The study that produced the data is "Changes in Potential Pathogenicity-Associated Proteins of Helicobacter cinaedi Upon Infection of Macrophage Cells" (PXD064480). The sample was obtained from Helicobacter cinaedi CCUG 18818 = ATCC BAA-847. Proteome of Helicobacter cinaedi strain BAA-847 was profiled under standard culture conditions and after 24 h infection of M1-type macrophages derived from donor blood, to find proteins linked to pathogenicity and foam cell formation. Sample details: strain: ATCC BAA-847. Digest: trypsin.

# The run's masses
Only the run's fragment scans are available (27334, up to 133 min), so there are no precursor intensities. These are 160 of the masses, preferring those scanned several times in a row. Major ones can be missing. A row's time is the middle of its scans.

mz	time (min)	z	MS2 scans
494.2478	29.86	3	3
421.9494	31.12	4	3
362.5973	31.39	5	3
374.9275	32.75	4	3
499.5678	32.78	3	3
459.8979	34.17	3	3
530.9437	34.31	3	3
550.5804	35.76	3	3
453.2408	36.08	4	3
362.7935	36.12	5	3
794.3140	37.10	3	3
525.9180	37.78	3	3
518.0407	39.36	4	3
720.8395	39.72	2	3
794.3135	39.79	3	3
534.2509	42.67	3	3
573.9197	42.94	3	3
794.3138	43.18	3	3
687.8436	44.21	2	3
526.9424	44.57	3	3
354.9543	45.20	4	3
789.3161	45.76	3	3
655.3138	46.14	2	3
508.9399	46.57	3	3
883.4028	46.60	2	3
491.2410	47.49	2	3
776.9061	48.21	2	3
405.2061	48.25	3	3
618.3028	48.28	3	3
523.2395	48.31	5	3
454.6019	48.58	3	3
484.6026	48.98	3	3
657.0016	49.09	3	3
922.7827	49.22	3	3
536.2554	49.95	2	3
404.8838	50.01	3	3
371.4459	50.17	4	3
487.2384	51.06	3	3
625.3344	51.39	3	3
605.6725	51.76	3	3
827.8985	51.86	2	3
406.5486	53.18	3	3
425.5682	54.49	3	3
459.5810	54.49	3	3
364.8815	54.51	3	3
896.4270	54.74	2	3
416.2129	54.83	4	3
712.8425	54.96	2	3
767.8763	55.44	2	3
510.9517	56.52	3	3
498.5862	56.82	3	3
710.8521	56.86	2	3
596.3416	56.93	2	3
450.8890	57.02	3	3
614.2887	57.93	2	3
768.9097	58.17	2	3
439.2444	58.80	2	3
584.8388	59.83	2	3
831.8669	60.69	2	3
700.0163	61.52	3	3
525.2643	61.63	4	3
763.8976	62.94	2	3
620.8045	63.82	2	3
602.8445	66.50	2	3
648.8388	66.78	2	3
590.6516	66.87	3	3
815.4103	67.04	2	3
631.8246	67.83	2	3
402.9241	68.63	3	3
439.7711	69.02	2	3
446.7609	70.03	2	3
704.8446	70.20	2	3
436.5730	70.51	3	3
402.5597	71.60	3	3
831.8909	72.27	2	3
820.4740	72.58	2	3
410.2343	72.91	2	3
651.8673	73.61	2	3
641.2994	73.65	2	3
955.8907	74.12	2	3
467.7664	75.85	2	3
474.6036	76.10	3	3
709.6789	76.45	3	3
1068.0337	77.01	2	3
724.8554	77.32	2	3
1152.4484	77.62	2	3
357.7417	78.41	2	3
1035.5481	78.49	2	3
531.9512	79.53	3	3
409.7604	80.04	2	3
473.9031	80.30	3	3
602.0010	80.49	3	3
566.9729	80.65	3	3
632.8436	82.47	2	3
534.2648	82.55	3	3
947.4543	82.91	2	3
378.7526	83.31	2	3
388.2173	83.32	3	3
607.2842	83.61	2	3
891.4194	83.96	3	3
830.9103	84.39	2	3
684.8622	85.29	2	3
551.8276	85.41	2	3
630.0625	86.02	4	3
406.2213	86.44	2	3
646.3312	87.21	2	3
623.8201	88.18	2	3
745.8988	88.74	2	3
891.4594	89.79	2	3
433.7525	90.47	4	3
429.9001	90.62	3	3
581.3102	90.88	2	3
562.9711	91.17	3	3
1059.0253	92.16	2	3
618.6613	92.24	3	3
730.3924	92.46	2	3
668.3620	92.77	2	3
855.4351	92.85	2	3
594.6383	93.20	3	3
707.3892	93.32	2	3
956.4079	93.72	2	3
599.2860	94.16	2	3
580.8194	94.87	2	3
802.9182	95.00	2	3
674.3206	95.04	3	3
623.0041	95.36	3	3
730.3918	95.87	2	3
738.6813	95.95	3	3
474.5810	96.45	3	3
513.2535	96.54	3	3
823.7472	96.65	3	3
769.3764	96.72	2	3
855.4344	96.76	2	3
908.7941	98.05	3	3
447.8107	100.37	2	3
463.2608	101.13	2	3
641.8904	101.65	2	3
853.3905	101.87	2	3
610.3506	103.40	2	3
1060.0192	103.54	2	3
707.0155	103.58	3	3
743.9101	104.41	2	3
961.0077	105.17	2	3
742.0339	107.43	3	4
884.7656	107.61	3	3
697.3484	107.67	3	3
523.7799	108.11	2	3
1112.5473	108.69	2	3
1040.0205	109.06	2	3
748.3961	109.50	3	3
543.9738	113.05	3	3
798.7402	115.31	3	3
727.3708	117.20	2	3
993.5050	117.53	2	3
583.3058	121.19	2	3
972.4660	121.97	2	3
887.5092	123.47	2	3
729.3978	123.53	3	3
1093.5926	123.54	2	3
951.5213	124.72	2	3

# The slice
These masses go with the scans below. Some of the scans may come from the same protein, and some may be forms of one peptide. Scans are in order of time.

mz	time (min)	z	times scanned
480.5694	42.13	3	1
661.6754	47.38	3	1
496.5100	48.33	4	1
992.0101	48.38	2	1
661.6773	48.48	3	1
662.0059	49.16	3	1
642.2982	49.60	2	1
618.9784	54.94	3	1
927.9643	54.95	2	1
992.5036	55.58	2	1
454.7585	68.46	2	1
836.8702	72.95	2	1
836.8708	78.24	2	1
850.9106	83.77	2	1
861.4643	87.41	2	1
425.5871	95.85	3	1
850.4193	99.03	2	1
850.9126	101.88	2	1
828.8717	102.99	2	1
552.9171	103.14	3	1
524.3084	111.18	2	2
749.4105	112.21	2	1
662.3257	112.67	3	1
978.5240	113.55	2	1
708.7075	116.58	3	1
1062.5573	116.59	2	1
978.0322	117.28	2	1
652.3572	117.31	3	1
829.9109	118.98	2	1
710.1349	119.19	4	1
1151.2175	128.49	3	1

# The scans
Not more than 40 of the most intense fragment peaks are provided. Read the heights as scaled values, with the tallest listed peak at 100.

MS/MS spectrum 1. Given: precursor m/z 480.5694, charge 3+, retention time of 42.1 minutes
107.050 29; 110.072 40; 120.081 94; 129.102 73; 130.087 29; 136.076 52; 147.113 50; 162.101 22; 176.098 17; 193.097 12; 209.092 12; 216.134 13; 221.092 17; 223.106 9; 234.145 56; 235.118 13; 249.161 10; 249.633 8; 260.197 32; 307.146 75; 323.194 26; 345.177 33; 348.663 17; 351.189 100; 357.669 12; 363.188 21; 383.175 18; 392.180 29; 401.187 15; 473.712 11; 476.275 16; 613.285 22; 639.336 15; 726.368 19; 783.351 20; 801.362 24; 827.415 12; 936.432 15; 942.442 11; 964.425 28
Annotated peaks: b3 351.19, F immonium 120.08, b5²⁺ 307.15, y1-H2O 129.10, y2 234.15, Y immonium 136.08, y1 147.11, H immonium 110.07, y3-H2O 345.18, y1-NH3 130.09, b7-H2O²⁺ 392.18, b8 964.43, a3 323.19, b7 801.36, b5 613.29, y3 363.19, b7-H2O 783.35, y6 726.37, b6-H2O²⁺ 348.66, b3²⁺ 176.10, y4 476.28, y5 639.34, b7²⁺ 401.19, a8 936.43, y2-H2O 216.13, y7 827.42, b6²⁺ 357.67, b8-H2O²⁺ 473.71, y8 942.44, b4²⁺ 249.63
Candidate sequences:
1) RGHFDTSYIESK - 0.99

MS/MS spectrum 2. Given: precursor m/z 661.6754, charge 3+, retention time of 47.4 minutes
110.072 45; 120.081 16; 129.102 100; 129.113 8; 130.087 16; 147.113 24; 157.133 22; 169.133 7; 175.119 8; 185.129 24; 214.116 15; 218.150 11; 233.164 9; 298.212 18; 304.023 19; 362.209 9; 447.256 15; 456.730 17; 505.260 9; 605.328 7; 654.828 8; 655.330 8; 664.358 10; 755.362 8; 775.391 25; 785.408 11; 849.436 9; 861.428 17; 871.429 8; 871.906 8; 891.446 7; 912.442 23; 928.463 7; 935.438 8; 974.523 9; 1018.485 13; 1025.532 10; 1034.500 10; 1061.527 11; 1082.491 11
Annotated peaks: y1-H2O 129.10, H immonium 110.07, y1 147.11, y8 861.43, y1-NH3 130.09, y4 447.26, b7 785.41, y10 1061.53, b9²⁺ 505.26, y9 974.52, y12-NH3²⁺ 655.33, b12²⁺ 654.83, y16²⁺ 871.43
Candidate sequences:
1) KLAENTQHSLGEIDSNVK - 0.90

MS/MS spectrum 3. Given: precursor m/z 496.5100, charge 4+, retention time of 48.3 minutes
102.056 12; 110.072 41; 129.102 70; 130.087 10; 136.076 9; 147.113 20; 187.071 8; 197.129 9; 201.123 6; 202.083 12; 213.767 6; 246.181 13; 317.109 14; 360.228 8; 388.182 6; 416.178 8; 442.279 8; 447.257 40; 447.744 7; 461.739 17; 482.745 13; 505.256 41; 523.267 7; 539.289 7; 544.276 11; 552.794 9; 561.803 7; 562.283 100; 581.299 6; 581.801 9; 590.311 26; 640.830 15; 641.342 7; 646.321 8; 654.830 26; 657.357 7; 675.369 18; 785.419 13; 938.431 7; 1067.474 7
The same neutral mass as scan 2, in a different charge state. Shared peaks include that scan's b7, b9²⁺, b12²⁺, y1 and y4.
Annotated peaks: y5 562.28, y1-H2O 129.10, H immonium 110.07, b9²⁺ 505.26, y4 447.26, b12²⁺ 654.83, b11²⁺ 590.31, y1 147.11, y6 675.37, b8²⁺ 461.74, int(DSN) 317.11, y2 246.18, b7 785.42, int(SN) 202.08, E immonium 102.06, y5-H2O 544.28, y1-NH3 130.09, b10-H2O²⁺ 552.79, b11-NH3²⁺ 581.80, int(AENT) 416.18, b12-NH3²⁺ 646.32, int(GE) 187.07, y3 360.23, b10²⁺ 561.80, b6 657.36, int(SL) 201.12, b11-H2O²⁺ 581.30
Candidate sequences:
1) KLAENTQHSLGEIDSNVK - 0.99

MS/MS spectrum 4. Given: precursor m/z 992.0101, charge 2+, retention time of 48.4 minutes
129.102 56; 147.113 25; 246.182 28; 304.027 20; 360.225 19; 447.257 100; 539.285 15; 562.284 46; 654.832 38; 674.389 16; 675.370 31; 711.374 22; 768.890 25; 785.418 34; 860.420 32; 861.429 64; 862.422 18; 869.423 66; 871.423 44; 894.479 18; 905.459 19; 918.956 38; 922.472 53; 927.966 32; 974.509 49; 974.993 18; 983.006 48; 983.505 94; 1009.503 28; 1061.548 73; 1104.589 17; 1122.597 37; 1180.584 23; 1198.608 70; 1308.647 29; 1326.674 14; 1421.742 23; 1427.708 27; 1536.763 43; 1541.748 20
Same neutral mass as scan 2, in a different charge state. Recurring here: scan 2's b7, b12²⁺, y1, y4, y8, y9, y10 and y16²⁺.
Annotated peaks: y4 447.26, precursor-NH3²⁺ 983.51, y10 1061.55, y11 1198.61, b16²⁺ 869.42, y8 861.43, y1-H2O 129.10, b8 922.47, y9 974.51, precursor-H2O²⁺ 983.01, y5 562.28, y16²⁺ 871.42, b14 1536.76, b12²⁺ 654.83, b17²⁺ 918.96, b10 1122.60, b7 785.42, b16-H2O²⁺ 860.42, y17²⁺ 927.97, y6 675.37, b12 1308.65, b9 1009.50, y2 246.18, y13 1427.71, y1 147.11, b14²⁺ 768.89, y11-H2O 1180.58, b13 1421.74, b13²⁺ 711.37, y14 1541.75, y3 360.23, b8-NH3 905.46, y16-H2O²⁺ 862.42, a8 894.48, b10-H2O 1104.59, b5-NH3 539.29, y12 1326.67
Candidate sequences:
1) KLAENTQHSLGEIDSNVK - 0.99

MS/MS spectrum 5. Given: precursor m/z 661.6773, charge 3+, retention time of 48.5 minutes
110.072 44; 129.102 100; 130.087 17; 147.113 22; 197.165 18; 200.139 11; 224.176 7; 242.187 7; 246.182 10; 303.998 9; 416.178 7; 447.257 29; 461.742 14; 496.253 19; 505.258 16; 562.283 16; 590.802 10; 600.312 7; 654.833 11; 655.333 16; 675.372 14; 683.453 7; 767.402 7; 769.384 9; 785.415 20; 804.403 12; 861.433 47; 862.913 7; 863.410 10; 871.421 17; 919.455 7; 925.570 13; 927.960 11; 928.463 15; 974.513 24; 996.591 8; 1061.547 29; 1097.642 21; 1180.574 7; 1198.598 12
The same neutral mass as scan 3, in a different charge state and at about the same time. Shared peaks include scan 3's b8²⁺, b9²⁺, b12²⁺, y1, y2, y4, y5 and y6.
Annotated peaks: y1-H2O 129.10, y8 861.43, H immonium 110.07, y4 447.26, y10 1061.55, y9 974.51, y1 147.11, b7 785.42, b9-H2O²⁺ 496.25, y16²⁺ 871.42, y1-NH3 130.09, b9²⁺ 505.26, b12²⁺ isotope 655.33, y5 562.28, y17²⁺ isotope 928.46, y6 675.37, b8²⁺ 461.74, y11 1198.60, y7 804.40, y17²⁺ 927.96, b12²⁺ 654.83, y16-NH3²⁺ isotope 863.41, y11-H2O²⁺ 590.80, y2 246.18, y16-NH3²⁺ 862.91, int(AENT) 416.18, b2 242.19, b7-H2O 767.40, y17-NH3²⁺ 919.46, b2-H2O 224.18
Candidate sequences:
1) KLAENTQHSLGEIDSNVK - 0.99

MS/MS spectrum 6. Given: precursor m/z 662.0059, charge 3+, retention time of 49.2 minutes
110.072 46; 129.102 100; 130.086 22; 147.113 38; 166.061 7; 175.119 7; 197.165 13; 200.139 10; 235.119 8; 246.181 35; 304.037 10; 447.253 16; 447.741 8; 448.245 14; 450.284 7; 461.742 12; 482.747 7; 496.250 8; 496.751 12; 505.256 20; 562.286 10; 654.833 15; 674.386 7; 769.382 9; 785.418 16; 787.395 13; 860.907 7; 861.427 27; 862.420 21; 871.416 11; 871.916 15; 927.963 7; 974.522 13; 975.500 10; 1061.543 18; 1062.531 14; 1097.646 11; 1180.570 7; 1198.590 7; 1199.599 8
Relative to scan 3, the neutral mass is about 0.98 Da heavier. Recurring here: scan 3's b7, b8²⁺, b9²⁺, b12²⁺, y1 and y2. Moved by the same mass: that scan's y4 to 448.25.
Annotated peaks: y1-H2O 129.10, H immonium 110.07, y1 147.11, y2 246.18, y1-NH3 130.09, y8 862.42, b9²⁺ 505.26, b7 785.42, y16²⁺ 871.92, b12²⁺ 654.83, y10 1062.53, y4 448.25, y7-H2O 787.40, b8²⁺ 461.74, b9-NH3²⁺ 496.75, y9 975.50, b9-H2O²⁺ 496.25, y11 1199.60, b16-H2O²⁺ 860.91
Candidate sequences:
1) KLAENTQHSLGEIDSN[Deamidated]VK - 0.80
2) something unlisted - 0.20

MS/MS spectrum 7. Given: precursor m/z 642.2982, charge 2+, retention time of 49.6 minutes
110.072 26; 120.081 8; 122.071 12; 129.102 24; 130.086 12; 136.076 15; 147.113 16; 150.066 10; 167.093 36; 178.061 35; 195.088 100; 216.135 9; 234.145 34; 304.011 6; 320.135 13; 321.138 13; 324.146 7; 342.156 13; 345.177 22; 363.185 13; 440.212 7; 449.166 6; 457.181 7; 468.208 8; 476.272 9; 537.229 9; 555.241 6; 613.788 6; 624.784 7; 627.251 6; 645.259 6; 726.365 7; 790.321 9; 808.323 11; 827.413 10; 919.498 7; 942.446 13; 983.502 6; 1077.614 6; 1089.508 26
Relative to scan 1, this peptide measures about 156.10 Da lighter. Shared peaks include scan 1's y1, y2, y3, y4, y6, y7 and y8. Shifted by that mass: scan 1's b3 to 195.09 (b2 here), b5 to 457.18 (b4 here), b7 to 645.26 (b6 here), b8 to 808.32 (b7 here).
Annotated peaks: b2 195.09, a2 167.09, y2 234.15, y9 1089.51, H immonium 110.07, y1-H2O 129.10, y3-H2O 345.18, y1 147.11, Y immonium 136.08, y3 363.19, y8 942.45, b3 342.16, y1-NH3 130.09, b7 808.32, y7 827.41, y4 476.27, y2-H2O 216.14, b7-H2O 790.32, F immonium 120.08, b4 457.18, y6 726.37, b3-H2O 324.15, b6 645.26, b6-H2O 627.25, y10²⁺ 613.79
Candidate sequences:
1) GHFDTSYIESK - 0.99

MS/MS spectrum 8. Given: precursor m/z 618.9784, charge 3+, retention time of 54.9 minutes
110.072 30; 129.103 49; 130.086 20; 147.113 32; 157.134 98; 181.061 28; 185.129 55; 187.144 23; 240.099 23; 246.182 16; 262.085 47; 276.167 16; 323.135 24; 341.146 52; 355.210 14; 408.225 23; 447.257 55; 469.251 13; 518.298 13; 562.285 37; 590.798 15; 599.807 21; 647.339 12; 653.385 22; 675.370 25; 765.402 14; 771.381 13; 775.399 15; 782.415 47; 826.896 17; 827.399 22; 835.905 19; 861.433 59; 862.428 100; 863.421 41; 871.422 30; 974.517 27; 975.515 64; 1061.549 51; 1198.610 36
Relative to scan 2, the neutral mass is about 128.09 Da lighter. Shared peaks include that scan's y1, y4, y8, y9, y10 and y16²⁺.
Annotated peaks: a2 157.13, y8 861.43, b2 185.13, y4 447.26, y10 1061.55, y1-H2O 129.10, y5 562.29, y11 1198.61, y1 147.11, y16²⁺ 871.42, H immonium 110.07, y9 974.52, y6 675.37, y15-H2O²⁺ isotope 827.40, y11²⁺ 599.81, y1-NH3 130.09, y15²⁺ 835.91, y15-H2O²⁺ 826.90, y2 246.18, y11-H2O²⁺ 590.80, y14²⁺ 771.38
Candidate sequences:
1) LAENTQHSLGEIDSNVK - 0.99
Likely also present: NM[Oxidation]ISQELETR, charge 2, m/z 618.80; its peaks: b2 262.09, y2 276.17, y4 518.30, y5 647.34, y6 775.40, y7 862.43, y8 975.52

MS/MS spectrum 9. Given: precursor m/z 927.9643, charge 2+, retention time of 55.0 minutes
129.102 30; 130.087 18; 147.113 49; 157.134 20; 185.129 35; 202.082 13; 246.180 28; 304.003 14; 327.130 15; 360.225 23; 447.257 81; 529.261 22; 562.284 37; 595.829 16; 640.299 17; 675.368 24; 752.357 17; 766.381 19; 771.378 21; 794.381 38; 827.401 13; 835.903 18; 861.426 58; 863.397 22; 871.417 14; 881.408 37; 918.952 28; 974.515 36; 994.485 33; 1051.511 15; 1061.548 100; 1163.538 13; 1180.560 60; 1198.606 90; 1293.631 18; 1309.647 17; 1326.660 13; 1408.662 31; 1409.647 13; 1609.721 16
Same neutral mass as scan 8, at another charge and at about the same time. Shared peaks include that scan's y6, y8, y9, y10, y11, y14²⁺, y15²⁺ and y16²⁺.
Annotated peaks: y10 1061.55, y11 1198.61, y4 447.26, b11 1180.56, y8 861.43, y1 147.11, b7 794.38, b8 881.41, y5 562.28, y9 974.52, b2 185.13, b9 994.49, b13 1408.66, y1-H2O 129.10, y2 246.18, precursor-H2O²⁺ 918.95, y6 675.37, y3 360.23, b5 529.26, b8-H2O 863.40, y14²⁺ 771.38, a2 157.13, a7 766.38, b12 1293.63, y15²⁺ 835.90, y1-NH3 130.09, b6-NH3 640.30, y12-NH3 1309.65, b15 1609.72, b10 1051.51, y16²⁺ 871.42, b11-NH3 1163.54, int(SN) 202.08, y15-NH3²⁺ 827.40, y12 1326.66
Candidate sequences:
1) LAENTQHSLGEIDSNVK - 0.99

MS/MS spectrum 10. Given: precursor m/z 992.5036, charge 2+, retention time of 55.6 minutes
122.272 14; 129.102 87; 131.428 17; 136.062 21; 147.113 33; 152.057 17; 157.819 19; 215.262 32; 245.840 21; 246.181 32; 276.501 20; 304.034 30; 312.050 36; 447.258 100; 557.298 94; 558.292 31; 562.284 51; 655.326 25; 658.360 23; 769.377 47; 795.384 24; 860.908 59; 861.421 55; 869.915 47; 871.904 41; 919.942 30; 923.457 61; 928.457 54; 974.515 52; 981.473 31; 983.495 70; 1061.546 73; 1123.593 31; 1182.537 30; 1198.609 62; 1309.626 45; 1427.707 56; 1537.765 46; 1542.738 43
Relative to scan 3, this peptide measures about 0.98 Da heavier. Shared peaks include that scan's y1, y2, y4 and y5. Moved by the same mass, divided by the ion's charge: that scan's b12²⁺ to 655.33.
Annotated peaks: y4 447.26, b5 557.30, y1-H2O 129.10, y10 1061.55, precursor-H2O²⁺ 983.50, y11 1198.61, b8 923.46, b16-H2O²⁺ 860.91, y13 1427.71, y8 861.42, y17²⁺ 928.46, y9 974.52, y5 562.28, b14²⁺ 769.38, b16²⁺ 869.92, b14 1537.77, b12 1309.63, y14 1542.74, y16²⁺ 871.90, y1 147.11, y2 246.18, y17-NH3²⁺ 919.94, b12²⁺ 655.33
Candidate sequences:
1) KLAEN[Deamidated]TQHSLGEIDSNVK - 0.99

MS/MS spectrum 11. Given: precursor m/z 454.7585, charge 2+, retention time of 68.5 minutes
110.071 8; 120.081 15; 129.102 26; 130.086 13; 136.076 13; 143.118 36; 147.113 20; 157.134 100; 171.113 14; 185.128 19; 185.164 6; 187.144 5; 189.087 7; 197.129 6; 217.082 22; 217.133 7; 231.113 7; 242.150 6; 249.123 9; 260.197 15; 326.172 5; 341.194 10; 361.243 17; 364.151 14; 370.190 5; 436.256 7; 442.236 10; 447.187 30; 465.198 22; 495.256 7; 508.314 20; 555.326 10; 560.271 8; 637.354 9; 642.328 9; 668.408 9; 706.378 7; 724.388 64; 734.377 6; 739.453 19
Annotated peaks: a2 157.13, y6 724.39, y1-H2O 129.10, int(SEFT) 465.20, int(SE) 217.08, y1 147.11, y4 508.31, b2 185.13, y3 361.24, F immonium 120.08, y2 260.20, int(SEF) 364.15, y1-NH3 130.09, y5 637.35, int(FT) 249.12, int(SE-CO) 189.09, int(FT-H2O) 231.11, y6-H2O 706.38
Candidate sequences:
1) ALSEFTIK - 0.99

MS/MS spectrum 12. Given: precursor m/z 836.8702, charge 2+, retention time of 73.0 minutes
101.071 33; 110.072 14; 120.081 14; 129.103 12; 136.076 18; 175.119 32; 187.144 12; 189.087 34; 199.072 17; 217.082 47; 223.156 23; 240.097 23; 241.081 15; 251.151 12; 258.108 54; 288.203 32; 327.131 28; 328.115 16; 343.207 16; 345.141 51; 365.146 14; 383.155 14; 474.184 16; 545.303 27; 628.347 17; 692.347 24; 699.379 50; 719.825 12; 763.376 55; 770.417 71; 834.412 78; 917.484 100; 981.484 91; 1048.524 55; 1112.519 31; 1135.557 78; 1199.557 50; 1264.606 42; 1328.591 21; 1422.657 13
Annotated peaks: y8-CH4SO 917.48, y8 981.48, y10-CH4SO 1135.56, y7 834.41, y7-CH4SO 770.42, y6 763.38, y9-CH4SO 1048.52, int(EQ) 258.11, b3 345.14, y6-CH4SO 699.38, y10 1199.56, b2 217.08, y11-CH4SO 1264.61, a2 189.09, Q immonium 101.07, y2 288.20, y1 175.12, y9 1112.52, b3-H2O 327.13, y4 545.30, y5 692.35, int(EQ-H2O) 240.10, y11 1328.59, b2-H2O 199.07, b4 474.18, b3-NH3 328.12, F immonium 120.08, y12-H2O²⁺ 719.83
Candidate sequences:
1) SEQESMFAAM[Oxidation]QEIR - 0.99

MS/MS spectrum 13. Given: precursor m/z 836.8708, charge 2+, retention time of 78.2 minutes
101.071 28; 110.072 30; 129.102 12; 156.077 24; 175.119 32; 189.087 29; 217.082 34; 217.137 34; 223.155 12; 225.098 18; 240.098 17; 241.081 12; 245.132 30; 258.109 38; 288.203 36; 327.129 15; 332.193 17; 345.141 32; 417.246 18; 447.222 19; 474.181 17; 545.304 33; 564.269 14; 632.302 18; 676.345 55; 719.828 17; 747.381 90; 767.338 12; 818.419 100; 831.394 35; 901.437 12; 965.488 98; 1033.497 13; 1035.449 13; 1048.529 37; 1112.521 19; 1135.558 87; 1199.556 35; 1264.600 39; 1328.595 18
The same precursor as scan 12, but 5 min later. A modification may sit on another residue here, which would move the fragments between the two sites. The peaks in common include scan 12's b3, b4, y1, y2, y4, y9, y10 and y11.
Annotated peaks: y7 818.42, y8 965.49, y6 747.38, y10-CH4SO 1135.56, y5 676.35, y11-CH4SO 1264.60, int(EQ) 258.11, y9-CH4SO 1048.53, y2 288.20, y10 1199.56, b2 217.08, y4 545.30, y1 175.12, b3 345.14, a2 189.09, Q immonium 101.07, y9 1112.52, y11 1328.60, y3 417.25, b4 474.18, int(EQ-H2O) 240.10, y12-H2O²⁺ 719.83, b3-H2O 327.13
Candidate sequences:
1) SEQESM[Oxidation]FAAMQEIR - 0.99

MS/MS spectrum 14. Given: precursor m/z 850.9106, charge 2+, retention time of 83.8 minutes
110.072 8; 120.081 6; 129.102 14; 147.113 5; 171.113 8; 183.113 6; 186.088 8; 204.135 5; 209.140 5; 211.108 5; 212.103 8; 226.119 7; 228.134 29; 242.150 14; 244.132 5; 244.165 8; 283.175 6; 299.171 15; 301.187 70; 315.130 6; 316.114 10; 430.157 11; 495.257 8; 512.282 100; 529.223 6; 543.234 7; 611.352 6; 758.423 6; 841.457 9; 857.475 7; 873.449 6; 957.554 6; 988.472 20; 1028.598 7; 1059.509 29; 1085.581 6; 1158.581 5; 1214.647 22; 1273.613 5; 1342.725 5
Annotated peaks: y5 512.28, y3 301.19, y10 1059.51, b2 228.13, y9 988.47, b3 299.17, y1-H2O 129.10, int(NAED) 430.16, int(AED) 316.11, int(VA) 171.11, y5-NH3 495.26, int(NA) 186.09, int(PN) 212.10, y6 611.35, y8 873.45, y3-H2O 283.18, y7 758.42, int(NAE) 315.13, F immonium 120.08, y12 1273.61, y11 1158.58, y1 147.11, y2 204.14, b2-NH3 211.11
Candidate sequences:
1) INAEDVAN[Deamidated]DFVPNPGK - 0.99

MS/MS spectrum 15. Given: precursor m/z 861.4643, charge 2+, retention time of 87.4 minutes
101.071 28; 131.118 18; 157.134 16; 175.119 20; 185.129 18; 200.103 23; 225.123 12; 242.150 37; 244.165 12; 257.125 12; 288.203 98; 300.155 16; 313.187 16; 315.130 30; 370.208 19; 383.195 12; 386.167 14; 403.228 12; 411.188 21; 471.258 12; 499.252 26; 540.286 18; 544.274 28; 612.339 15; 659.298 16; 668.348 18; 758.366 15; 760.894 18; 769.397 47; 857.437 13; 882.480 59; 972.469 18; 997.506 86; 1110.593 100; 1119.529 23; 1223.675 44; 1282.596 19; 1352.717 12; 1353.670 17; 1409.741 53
Annotated peaks: y9 1110.59, y2 288.20, y8 997.51, y7 882.48, y12 1409.74, y6 769.40, y10 1223.68, int(QGE) 315.13, Q immonium 101.07, b5 499.25, int(AQ) 200.10, y1 175.12, b4 370.21, y5 668.35, y13-NH3²⁺ 760.89, y4 540.29, b2 185.13, a2 157.13, b3 313.19, int(GEI) 300.16, b6 612.34, int(AQGE) 386.17, int(AQG) 257.13, y11 1352.72, a5 471.26, y3 403.23
Candidate sequences:
1) IAQGEILDLTQHDIR - 0.99

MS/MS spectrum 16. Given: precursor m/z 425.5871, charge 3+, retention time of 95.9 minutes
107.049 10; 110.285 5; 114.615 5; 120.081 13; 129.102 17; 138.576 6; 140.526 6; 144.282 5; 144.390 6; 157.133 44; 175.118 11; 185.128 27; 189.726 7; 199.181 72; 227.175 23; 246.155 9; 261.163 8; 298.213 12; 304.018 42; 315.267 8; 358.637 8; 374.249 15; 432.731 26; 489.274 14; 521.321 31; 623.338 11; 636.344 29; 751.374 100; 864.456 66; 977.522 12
Annotated peaks: y6 751.37, a2 199.18, y7 864.46, int(LA-CO) 157.13, y4 521.32, y5 636.34, int(LA) 185.13, y7²⁺ 432.73, b2 227.18, y3 374.25, y8²⁺ 489.27, F immonium 120.08, b3 298.21, y1 175.12, y2 246.16, y4²⁺ 261.16
Candidate sequences:
1) ILALIDDFKAR - 0.99

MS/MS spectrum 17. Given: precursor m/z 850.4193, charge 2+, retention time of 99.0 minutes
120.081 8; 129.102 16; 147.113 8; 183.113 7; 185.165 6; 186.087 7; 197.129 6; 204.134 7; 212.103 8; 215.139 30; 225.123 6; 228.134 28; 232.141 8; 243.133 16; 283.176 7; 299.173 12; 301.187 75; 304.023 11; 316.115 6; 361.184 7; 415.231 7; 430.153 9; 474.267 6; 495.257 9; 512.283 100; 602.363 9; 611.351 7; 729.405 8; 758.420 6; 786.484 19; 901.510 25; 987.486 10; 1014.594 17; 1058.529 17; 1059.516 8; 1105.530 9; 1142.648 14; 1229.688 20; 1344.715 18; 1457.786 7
Against scan 14, this peptide measures about 0.98 Da lighter. Recurring here: scan 14's b2, b3, y1, y2, y3, y5, y6 and y7. Moved by the same mass: that scan's y9 to 987.49, y10 to 1058.53.
Annotated peaks: y5 512.28, y3 301.19, b2 228.13, y10 1058.53, y1-H2O 129.10, b3 299.17, y9 987.49, y5-NH3 495.26, F immonium 120.08, int(PN) 212.10, y1 147.11, int(NA) 186.09, y6 611.35, y2 204.13, y4 415.23, y3-H2O 283.18, int(AED) 316.12, int(VP) 197.13, y7 758.42
Candidate sequences:
1) INAEDVANDFVPNPGK - 0.99
Likely also present: EILDSGAIDALKIEGR, charge 2, m/z 850.46; its peaks: y2 232.14, b2 243.13, y3 361.18, y4 474.27, y5 602.36, y7 786.48, y8 901.51, y9 1014.59, y11 1142.65, y12 1229.69, y13 1344.72

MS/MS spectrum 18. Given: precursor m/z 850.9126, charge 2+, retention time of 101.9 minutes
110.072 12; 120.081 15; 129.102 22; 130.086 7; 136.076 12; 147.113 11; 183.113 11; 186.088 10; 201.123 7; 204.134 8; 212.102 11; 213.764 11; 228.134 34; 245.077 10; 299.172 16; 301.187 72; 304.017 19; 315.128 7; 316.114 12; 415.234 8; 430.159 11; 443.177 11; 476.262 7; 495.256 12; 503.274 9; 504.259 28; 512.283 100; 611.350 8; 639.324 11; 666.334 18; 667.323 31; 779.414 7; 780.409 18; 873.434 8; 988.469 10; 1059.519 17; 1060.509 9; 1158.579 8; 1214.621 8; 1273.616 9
The same precursor as scan 14, but 18 min later. Shared peaks include that scan's y2, y3, y5, y6, y9, y10, y11 and y12.
Annotated peaks: y5 512.28, y3 301.19, b2 228.13, y1-H2O 129.10, y10 1059.52, b3 299.17, F immonium 120.08, y5-NH3 495.26, int(AED) 316.11, int(NAED) 430.16, int(PN) 212.10, y1 147.11, int(ED) 245.08, int(NA) 186.09, y9 988.47, y12 1273.62, y6 611.35, y11 1158.58, y4 415.23, y2 204.13, y1-NH3 130.09, int(NAE) 315.13
Candidate sequences:
1) INAEDVAN[Deamidated]DFVPNPGK - 0.98

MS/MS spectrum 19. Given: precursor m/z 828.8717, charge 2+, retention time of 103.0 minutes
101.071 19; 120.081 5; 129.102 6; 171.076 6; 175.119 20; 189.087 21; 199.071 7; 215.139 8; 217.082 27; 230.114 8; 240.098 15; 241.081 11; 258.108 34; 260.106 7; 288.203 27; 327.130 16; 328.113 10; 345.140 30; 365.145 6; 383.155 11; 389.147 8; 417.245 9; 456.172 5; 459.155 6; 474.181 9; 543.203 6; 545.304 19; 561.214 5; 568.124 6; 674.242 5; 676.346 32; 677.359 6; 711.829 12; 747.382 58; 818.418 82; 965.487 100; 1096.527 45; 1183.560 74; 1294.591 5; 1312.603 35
Against scan 12, the neutral mass is about 16.00 Da lighter. The peaks in common include scan 12's b2, b3, b4, y1, y2 and y4. Shifted by that mass: scan 12's y5 to 676.35, y6 to 747.38, y7 to 818.42, y8 to 965.49, y9 to 1096.53.
Annotated peaks: y8 965.49, y7 818.42, y10 1183.56, y6 747.38, y9 1096.53, y11 1312.60, int(EQ) 258.11, y5 676.35, b3 345.14, b2 217.08, y2 288.20, a2 189.09, y1 175.12, Q immonium 101.07, y4 545.30, b3-H2O 327.13, int(EQ-H2O) 240.10, y12-H2O²⁺ 711.83, b3-NH3 328.11, b4 474.18, y3 417.25, int(EQ-CO) 230.11, int(MQE) 389.15, b2-H2O 199.07, int(MQ) 260.11, b5-H2O 543.20, y11-H2O 1294.59, b6-H2O 674.24, b5 561.21, b4-H2O 456.17, F immonium 120.08
Candidate sequences:
1) SEQESMFAAMQEIR - 0.99

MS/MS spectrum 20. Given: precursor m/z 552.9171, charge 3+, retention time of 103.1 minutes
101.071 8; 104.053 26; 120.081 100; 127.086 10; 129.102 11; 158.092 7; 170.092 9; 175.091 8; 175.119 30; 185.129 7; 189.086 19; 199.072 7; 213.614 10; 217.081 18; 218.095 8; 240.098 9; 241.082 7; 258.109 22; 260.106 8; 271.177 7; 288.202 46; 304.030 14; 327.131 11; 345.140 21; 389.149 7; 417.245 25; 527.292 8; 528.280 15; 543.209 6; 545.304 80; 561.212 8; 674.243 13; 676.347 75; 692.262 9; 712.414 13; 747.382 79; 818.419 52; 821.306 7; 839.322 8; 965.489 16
Same neutral mass as scan 19, in a different charge state and at about the same time. Shared peaks include that scan's y1, y2, y3, y4, y5, y6, y7 and y8.
Annotated peaks: F immonium 120.08, y4 545.30, y6 747.38, y5 676.35, y7 818.42, y2 288.20, y1 175.12, M immonium 104.05, y3 417.25, int(EQ) 258.11, b3 345.14, a2 189.09, b2 217.08, y8 965.49, y4-NH3 528.28, b6-H2O 674.24, b3-H2O 327.13, int(EQ-H2O) 240.10, y4-H2O 527.29, int(MQ) 260.11, b7 839.32, b5 561.21, Q immonium 101.07, b7-H2O 821.31, int(MQE) 389.15, y2-NH3 271.18, b2-H2O 199.07, y1-NH3 158.09, b5-H2O 543.21
Candidate sequences:
1) SEQESMFAAMQEIR - 0.99

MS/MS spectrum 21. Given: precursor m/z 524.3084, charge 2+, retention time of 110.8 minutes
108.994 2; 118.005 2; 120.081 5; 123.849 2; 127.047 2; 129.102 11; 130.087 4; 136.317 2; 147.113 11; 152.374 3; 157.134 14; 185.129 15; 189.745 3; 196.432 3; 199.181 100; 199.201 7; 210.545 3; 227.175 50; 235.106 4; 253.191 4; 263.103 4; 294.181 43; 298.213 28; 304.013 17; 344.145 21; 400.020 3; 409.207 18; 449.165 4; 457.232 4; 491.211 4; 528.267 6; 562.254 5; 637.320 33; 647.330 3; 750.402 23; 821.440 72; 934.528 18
Relative to scan 16, the neutral mass is about 227.14 Da lighter. Recurring here: that scan's b2 and b3. Moved by the same mass: that scan's y3 to 147.11 (y1 here), y4 to 294.18 (y2 here), y5 to 409.21 (y3 here), y7 to 637.32 (y5 here).
Annotated peaks: a2 199.18, y7 821.44, b2 227.18, y2 294.18, y5 637.32, b3 298.21, y6 750.40, int(IDD) 344.15, y3 409.21, y8 934.53, int(LA) 185.13, int(LA-CO) 157.13, y1 147.11, y1-H2O 129.10, F immonium 120.08, int(DF) 263.10, int(DF-CO) 235.11, int(LIDD) 457.23, y1-NH3 130.09, int(IDDF) 491.21
Candidate sequences:
1) ILALIDDFK - 0.99

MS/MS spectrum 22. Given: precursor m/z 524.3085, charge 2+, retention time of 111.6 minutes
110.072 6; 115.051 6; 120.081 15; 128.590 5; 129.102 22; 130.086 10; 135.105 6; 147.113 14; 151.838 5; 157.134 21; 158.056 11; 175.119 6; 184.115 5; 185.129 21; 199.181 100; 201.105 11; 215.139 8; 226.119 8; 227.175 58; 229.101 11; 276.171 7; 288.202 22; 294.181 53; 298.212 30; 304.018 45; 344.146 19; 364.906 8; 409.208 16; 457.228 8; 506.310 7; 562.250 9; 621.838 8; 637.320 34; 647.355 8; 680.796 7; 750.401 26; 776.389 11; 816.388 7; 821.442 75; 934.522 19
Same precursor as scan 21. Shared peaks include scan 21's b3, y1, y2, y3, y5, y6, y7 and y8.
Annotated peaks: a2 199.18, y7 821.44, b2 227.18, y2 294.18, y5 637.32, b3 298.21, y6 750.40, y1-H2O 129.10, int(LA-CO) 157.13, int(LA) 185.13, y8 934.52, int(IDD) 344.15, y3 409.21, F immonium 120.08, y1 147.11, y1-NH3 130.09, int(LIDD) 457.23, y2-H2O 276.17
Candidate sequences:
1) ILALIDDFK - 0.99

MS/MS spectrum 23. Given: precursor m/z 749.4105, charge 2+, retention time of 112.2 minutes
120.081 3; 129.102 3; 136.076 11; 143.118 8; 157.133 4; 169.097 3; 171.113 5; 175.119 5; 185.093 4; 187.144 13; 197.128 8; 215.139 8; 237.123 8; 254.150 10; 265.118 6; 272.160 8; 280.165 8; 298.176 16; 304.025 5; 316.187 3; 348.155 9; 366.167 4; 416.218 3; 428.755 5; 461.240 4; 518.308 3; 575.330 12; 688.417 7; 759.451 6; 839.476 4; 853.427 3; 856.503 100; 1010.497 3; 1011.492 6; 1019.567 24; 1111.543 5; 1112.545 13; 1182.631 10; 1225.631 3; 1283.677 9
Annotated peaks: y8 856.50, y9 1019.57, b3-H2O 298.18, a2 187.14, y5 575.33, Y immonium 136.08, y10 1182.63, y11 1283.68, int(TTY-H2O) 348.16, int(TY-CO) 237.12, b2-H2O 197.13, b2 215.14, int(LG-CO) 143.12, y6 688.42, int(TY) 265.12, y7 759.45, y8²⁺ 428.76, int(LG) 171.11, y1 175.12, y8-NH3 839.48, int(TTY) 366.17, b4-H2O 461.24, y4 518.31, int(PA) 169.10, F immonium 120.08, b3 316.19
Candidate sequences:
1) ITTYYPALGPFVR - 0.99

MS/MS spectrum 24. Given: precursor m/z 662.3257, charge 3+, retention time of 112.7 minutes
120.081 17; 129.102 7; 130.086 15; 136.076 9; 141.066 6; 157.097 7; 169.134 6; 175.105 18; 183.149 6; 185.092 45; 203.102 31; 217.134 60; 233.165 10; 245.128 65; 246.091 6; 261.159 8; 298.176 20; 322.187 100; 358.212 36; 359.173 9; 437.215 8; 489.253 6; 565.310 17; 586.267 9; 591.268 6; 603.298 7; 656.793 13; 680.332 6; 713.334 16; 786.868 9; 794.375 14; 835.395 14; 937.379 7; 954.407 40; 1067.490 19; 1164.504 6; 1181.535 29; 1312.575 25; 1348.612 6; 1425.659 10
Annotated peaks: y2 322.19, int(PF) 245.13, int(PF-CO) 217.13, b2-H2O 185.09, y7 954.41, int(IPF) 358.21, b2 203.10, y9 1181.54, y10 1312.58, b3-H2O 298.18, y8 1067.49, a2 175.11, F immonium 120.08, y4 565.31, y11²⁺ 713.33, y13²⁺ 835.40, y6 794.38, y10²⁺ 656.79, y11 1425.66, int(FL-CO) 233.17, y12²⁺ 786.87, int(LMN) 359.17, int(FL) 261.16, y3 437.22, y7-NH3 937.38, int(PFLMN) 603.30, y9²⁺ 591.27, y5 680.33, int(MN) 246.09, y9-NH3 1164.50, int(PFLM) 489.25
Candidate sequences:
1) TTIPFLMNIC[Carbamidomethyl]NDKDFR - 0.99

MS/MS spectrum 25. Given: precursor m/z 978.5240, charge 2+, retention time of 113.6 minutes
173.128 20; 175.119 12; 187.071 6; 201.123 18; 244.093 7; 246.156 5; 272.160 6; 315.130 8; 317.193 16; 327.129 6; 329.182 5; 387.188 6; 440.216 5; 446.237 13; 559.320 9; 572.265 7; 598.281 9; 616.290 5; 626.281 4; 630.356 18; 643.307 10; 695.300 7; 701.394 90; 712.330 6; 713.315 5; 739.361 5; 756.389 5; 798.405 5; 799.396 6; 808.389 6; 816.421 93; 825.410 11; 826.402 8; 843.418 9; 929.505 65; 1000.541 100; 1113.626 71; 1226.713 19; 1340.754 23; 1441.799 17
Annotated peaks: y10 1000.54, y8 816.42, y7 701.39, y11 1113.63, y9 929.51, y13 1340.75, a2 173.13, y12 1226.71, y6 630.36, b2 201.12, y14 1441.80, y3 317.19, y4 446.24, y1 175.12, b8-H2O 825.41, b8 843.42, y5 559.32, b6-H2O 598.28, int(ADQ) 315.13, b8-NH3 826.40, int(DQ) 244.09, b3 272.16, y8-NH3 799.40, b4 387.19, b7-H2O 712.33, int(AD) 187.07, y8-H2O 798.41, b6 616.29, y2 246.16, b7-NH3 713.32, int(TNL) 329.18
Candidate sequences:
1) SIADQTNLLALN[Deamidated]AAIEAAR - 0.99

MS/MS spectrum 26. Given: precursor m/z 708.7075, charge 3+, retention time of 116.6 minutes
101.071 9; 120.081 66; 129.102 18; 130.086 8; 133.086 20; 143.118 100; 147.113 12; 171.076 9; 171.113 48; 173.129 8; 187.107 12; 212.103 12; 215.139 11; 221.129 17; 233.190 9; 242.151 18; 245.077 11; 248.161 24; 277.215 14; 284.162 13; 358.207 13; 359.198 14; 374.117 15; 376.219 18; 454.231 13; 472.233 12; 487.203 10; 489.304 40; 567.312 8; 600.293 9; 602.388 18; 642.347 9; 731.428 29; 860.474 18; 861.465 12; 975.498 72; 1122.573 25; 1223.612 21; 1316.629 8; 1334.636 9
Annotated peaks: a2 143.12, y8 975.50, F immonium 120.08, b2 171.11, y4 489.30, y6 731.43, y9 1122.57, y2 248.16, y10 1223.61, y3 376.22, y7 860.47, y1-H2O 129.10, y5 602.39, int(LQ) 242.15, int(N[Deamidated]EE) 374.12, y3-H2O 358.21, y1 147.11, int(VS) 187.11, int(TL) 215.14, int(N[Deamidated]E) 245.08, int(N[Deamidated]EEI) 487.20, b7-H2O 642.35, y11-NH3 1334.64, Q immonium 101.07, y1-NH3 130.09
Candidate sequences:
1) AVSTSTLLQTFN[Deamidated]EEILQTK - 0.98

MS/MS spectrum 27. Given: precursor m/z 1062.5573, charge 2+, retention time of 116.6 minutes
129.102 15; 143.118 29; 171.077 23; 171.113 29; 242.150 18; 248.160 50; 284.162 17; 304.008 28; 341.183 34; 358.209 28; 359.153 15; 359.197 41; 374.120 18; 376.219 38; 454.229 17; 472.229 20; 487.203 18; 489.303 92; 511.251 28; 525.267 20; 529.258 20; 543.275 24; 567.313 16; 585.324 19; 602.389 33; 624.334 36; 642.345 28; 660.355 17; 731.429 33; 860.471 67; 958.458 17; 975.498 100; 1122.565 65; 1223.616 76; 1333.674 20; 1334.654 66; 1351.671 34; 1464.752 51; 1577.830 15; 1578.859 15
The same neutral mass as scan 26, at another charge and at about the same time. Recurring here: that scan's y3, y4, y5, y6, y7, y8, y9 and y10.
Annotated peaks: y8 975.50, y4 489.30, y10 1223.62, y7 860.47, y11-NH3 1334.65, y9 1122.57, y12 1464.75, y2 248.16, y3 376.22, b4-H2O 341.18, y11 1351.67, y5 602.39, y6 731.43, b2 171.11, a2 143.12, b7-H2O 642.35, y3-H2O 358.21, b6-H2O 529.26, int(LQ) 242.15, int(N[Deamidated]EE) 374.12, int(N[Deamidated]EEI) 487.20, b7 660.36, y13 1577.83, y1-H2O 129.10
Candidate sequences:
1) AVSTSTLLQTFN[Deamidated]EEILQTK - 0.99

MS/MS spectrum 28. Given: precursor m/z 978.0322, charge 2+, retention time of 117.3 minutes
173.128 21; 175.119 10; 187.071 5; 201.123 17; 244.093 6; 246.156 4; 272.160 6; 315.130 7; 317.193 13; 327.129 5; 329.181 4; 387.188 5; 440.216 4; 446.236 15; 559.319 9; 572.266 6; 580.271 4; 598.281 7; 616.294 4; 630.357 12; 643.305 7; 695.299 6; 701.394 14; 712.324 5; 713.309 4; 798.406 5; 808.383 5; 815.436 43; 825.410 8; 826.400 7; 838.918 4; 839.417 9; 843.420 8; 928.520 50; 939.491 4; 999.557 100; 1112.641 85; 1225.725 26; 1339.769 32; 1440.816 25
Against scan 25, this peptide measures about 0.98 Da lighter. Shared peaks include that scan's b8, y1, y2, y3, y4, y5, y6 and y7. Shifted by that mass: that scan's y8 to 815.44, y9 to 928.52, y10 to 999.56, y11 to 1112.64, y12 to 1225.73.
Annotated peaks: y10 999.56, y11 1112.64, y9 928.52, y8 815.44, y13 1339.77, y12 1225.73, y14 1440.82, a2 173.13, b2 201.12, y4 446.24, y7 701.39, y3 317.19, y6 630.36, y1 175.12, y5 559.32, b8-H2O 825.41, b8 843.42, int(ADQ) 315.13, b8-NH3 826.40, b6-H2O 598.28, int(DQ) 244.09, b3 272.16, b4 387.19, int(AD) 187.07, y8-NH3 798.41, b7-H2O 712.32, int(TNL) 329.18, y2 246.16, b7-NH3 713.31, b6 616.29
Candidate sequences:
1) SIADQTNLLALNAAIEAAR - 0.99

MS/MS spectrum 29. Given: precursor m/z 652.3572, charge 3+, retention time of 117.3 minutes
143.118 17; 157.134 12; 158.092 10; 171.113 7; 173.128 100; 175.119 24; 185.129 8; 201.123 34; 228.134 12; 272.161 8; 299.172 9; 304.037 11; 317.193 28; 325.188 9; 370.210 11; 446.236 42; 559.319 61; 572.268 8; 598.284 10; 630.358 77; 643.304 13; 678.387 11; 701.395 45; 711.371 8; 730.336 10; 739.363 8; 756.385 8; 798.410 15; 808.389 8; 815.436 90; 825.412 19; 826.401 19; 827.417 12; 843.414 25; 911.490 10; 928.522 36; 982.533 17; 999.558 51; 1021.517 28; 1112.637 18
The same neutral mass as scan 28, in a different charge state and at about the same time. Recurring here: that scan's y4, y5, y6, y7, y8, y9, y10 and y11.
Annotated peaks: a2 173.13, y8 815.44, y6 630.36, y5 559.32, y10 999.56, y7 701.40, y4 446.24, y9 928.52, b2 201.12, y3 317.19, b8 843.41, y1 175.12, b8-NH3 826.40, b8-H2O 825.41, y11 1112.64, y10-NH3 982.53, y8-NH3 798.41, int(NL) 228.13, int(IA-CO) 157.13, int(ALNA) 370.21, b7 730.34, y9-NH3 911.49, b6-H2O 598.28, y1-NH3 158.09, int(ALN) 299.17, b3 272.16, int(IA) 185.13
Candidate sequences:
1) SIADQTNLLALNAAIEAAR - 0.99

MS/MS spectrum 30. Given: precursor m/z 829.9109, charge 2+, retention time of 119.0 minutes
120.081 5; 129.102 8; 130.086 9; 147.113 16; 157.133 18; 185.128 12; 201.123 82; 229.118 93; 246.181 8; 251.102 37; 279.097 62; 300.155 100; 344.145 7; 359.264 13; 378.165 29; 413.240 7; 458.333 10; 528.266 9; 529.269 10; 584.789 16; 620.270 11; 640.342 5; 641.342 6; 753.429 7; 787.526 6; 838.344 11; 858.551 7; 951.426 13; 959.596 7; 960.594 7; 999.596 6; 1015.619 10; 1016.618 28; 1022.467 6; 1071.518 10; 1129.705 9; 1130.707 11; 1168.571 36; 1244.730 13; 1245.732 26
Annotated peaks: y2-NH3 201.12, b2 279.10, a2 251.10, y10 1168.57, b3 378.17, y1 147.11, y10²⁺ 584.79, int(PPFYD) 620.27, y9 1071.52, y1-NH3 130.09, y1-H2O 129.10, F immonium 120.08
Candidate sequences:
1) DYVIPPFYDSMIAK - 0.90

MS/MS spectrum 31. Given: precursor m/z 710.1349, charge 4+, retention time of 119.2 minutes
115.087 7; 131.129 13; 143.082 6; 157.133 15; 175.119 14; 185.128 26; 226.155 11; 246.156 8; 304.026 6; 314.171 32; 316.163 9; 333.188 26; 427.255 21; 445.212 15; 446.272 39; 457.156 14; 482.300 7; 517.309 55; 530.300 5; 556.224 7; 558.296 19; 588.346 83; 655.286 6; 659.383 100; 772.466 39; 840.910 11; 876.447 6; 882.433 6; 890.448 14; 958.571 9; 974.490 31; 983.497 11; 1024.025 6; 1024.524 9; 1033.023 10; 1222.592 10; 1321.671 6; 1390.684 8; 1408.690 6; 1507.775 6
Annotated peaks: y7 659.38, y6 588.35, y5 517.31, y4 446.27, y8 772.47, b3 314.17, b18-H2O²⁺ 974.49, b2 185.13, y3 333.19, b4 427.26, b5 558.30, a2 157.13, int(AELM) 445.21, b16²⁺ 890.45, y1 175.12, int(PEDD) 457.16, int(PK) 226.16, b18²⁺ 983.50, b15²⁺ 840.91, b19²⁺ 1033.02, y10 958.57, y3-NH3 316.16, b19-NH3²⁺ 1024.52, y2 246.16, int(PEDDV) 556.22, int(AA-CO) 115.09, b19-H2O²⁺ 1024.03, int(AA) 143.08, a5 530.30
Candidate sequences:
1) IAELMPKPESKPEDDVVSVIAAALSAR isolated at M+1 - 0.99

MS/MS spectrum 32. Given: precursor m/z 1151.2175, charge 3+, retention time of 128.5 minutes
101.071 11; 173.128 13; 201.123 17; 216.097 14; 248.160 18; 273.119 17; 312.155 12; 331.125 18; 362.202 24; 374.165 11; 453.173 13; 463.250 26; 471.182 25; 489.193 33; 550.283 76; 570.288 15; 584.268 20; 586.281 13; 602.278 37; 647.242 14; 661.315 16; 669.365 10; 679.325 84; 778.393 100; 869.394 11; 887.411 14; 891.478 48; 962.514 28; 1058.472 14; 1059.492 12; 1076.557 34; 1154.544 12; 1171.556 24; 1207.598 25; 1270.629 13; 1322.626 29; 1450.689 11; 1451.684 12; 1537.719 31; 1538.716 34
Annotated peaks: y7 778.39, y6 679.33, y5 550.28, y8 891.48, b6 602.28, y14 isotope 1538.72, y10 1076.56, b5 489.19, y14 1537.72, y12 1322.63, y9 962.51, y4 463.25, y11 1207.60, b5-H2O 471.18, y3 362.20, b12 1171.56, b6-H2O 584.27, y2 248.16, int(SQD) 331.13, b3 273.12, int(SL) 201.12, y6-H2O 661.32, b11 1058.47, b9 887.41, int(SQ) 216.10, int(SL-CO) 173.13, b13 1270.63, y13 isotope 1451.68, Q immonium 101.07, y13 1450.69, b9-H2O 869.39, b4 374.17
Candidate sequences:
1) SGQTDIN[Deamidated]GLGNIVDSLESLSQDMNAIVESTNTK - 0.90

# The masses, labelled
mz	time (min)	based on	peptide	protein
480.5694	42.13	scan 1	RGHFDTSYIESK	Biotin carboxylase (A0AAI8MIS0)
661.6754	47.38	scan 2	KLAENTQHSLGEIDSNVK	Methyl-accepting chemotaxis protein (A0AAI8MNK5)
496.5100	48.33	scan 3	KLAENTQHSLGEIDSNVK	Methyl-accepting chemotaxis protein (A0AAI8MNK5)
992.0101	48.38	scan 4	KLAENTQHSLGEIDSNVK	Methyl-accepting chemotaxis protein (A0AAI8MNK5)
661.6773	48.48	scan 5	KLAENTQHSLGEIDSNVK	Methyl-accepting chemotaxis protein (A0AAI8MNK5)
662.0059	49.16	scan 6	KLAENTQHSLGEIDSN[Deamidated]VK (uncertain)	Methyl-accepting chemotaxis protein (A0AAI8MNK5), if the peptide is right
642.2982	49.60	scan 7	GHFDTSYIESK	Biotin carboxylase (A0AAI8MIS0)
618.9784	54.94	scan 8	LAENTQHSLGEIDSNVK	Methyl-accepting chemotaxis protein (A0AAI8MNK5)
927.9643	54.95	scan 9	LAENTQHSLGEIDSNVK	Methyl-accepting chemotaxis protein (A0AAI8MNK5)
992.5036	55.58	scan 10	KLAEN[Deamidated]TQHSLGEIDSNVK	Methyl-accepting chemotaxis protein (A0AAI8MNK5)
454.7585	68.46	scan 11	ALSEFTIK	Biotin carboxylase (A0AAI8MIS0)
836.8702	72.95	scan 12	SEQESMFAAM[Oxidation]QEIR	Methyl-accepting chemotaxis protein (A0AAI8MNK5)
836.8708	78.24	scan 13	SEQESM[Oxidation]FAAMQEIR	Methyl-accepting chemotaxis protein (A0AAI8MNK5)
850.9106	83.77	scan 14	INAEDVAN[Deamidated]DFVPNPGK	Biotin carboxylase (A0AAI8MIS0)
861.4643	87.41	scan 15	IAQGEILDLTQHDIR	Biotin carboxylase (A0AAI8MIS0)
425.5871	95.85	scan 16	ILALIDDFKAR	Methyl-accepting chemotaxis protein (A0AAI8MNK5)
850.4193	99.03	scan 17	INAEDVANDFVPNPGK	Biotin carboxylase (A0AAI8MIS0)
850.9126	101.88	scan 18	INAEDVAN[Deamidated]DFVPNPGK	Biotin carboxylase (A0AAI8MIS0)
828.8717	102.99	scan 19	SEQESMFAAMQEIR	Methyl-accepting chemotaxis protein (A0AAI8MNK5)
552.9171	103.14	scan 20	SEQESMFAAMQEIR	Methyl-accepting chemotaxis protein (A0AAI8MNK5)
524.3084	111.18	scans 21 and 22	ILALIDDFK	Methyl-accepting chemotaxis protein (A0AAI8MNK5)
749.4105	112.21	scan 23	ITTYYPALGPFVR	Biotin carboxylase (A0AAI8MIS0)
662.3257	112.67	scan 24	TTIPFLMNIC[Carbamidomethyl]NDKDFR	Biotin carboxylase (A0AAI8MIS0)
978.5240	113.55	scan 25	SIADQTNLLALN[Deamidated]AAIEAAR	Methyl-accepting chemotaxis protein (A0AAI8MNK5)
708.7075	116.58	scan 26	AVSTSTLLQTFN[Deamidated]EEILQTK	Methyl-accepting chemotaxis protein (A0AAI8MNK5)
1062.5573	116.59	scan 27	AVSTSTLLQTFN[Deamidated]EEILQTK	Methyl-accepting chemotaxis protein (A0AAI8MNK5)
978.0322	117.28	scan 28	SIADQTNLLALNAAIEAAR	Methyl-accepting chemotaxis protein (A0AAI8MNK5)
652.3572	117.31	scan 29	SIADQTNLLALNAAIEAAR	Methyl-accepting chemotaxis protein (A0AAI8MNK5)
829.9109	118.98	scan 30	DYVIPPFYDSMIAK	Biotin carboxylase (A0AAI8MIS0)
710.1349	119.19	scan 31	IAELMPKPESKPEDDVVSVIAAALSAR isolated at M+1	Biotin carboxylase (A0AAI8MIS0)
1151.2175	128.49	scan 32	SGQTDIN[Deamidated]GLGNIVDSLESLSQDMNAIVESTNTK	Methyl-accepting chemotaxis protein (A0AAI8MNK5)

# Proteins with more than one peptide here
- Scans 1, 7, 11, 14, 15, 17, 18, 23, 24, 30 and 31: 9 peptides of Biotin carboxylase (HCBAA847_1014, A0AAI8MIS0). These scans cover residues 315-329, 339-367, 375-388, 406-413 and 417-471 of its 474 residues.
- Scans 2, 3, 4, 5, 8, 9, 10, 12, 13, 16, 19, 20, 21, 22, 25, 26, 27, 28, 29 and 32: 8 peptides of Methyl-accepting chemotaxis protein (HCBAA847_1288, A0AAI8MNK5). These scans cover residues 88-98, 112-177, 220-238 and 255-272 of its 380 residues. Scan 6 may belong here too.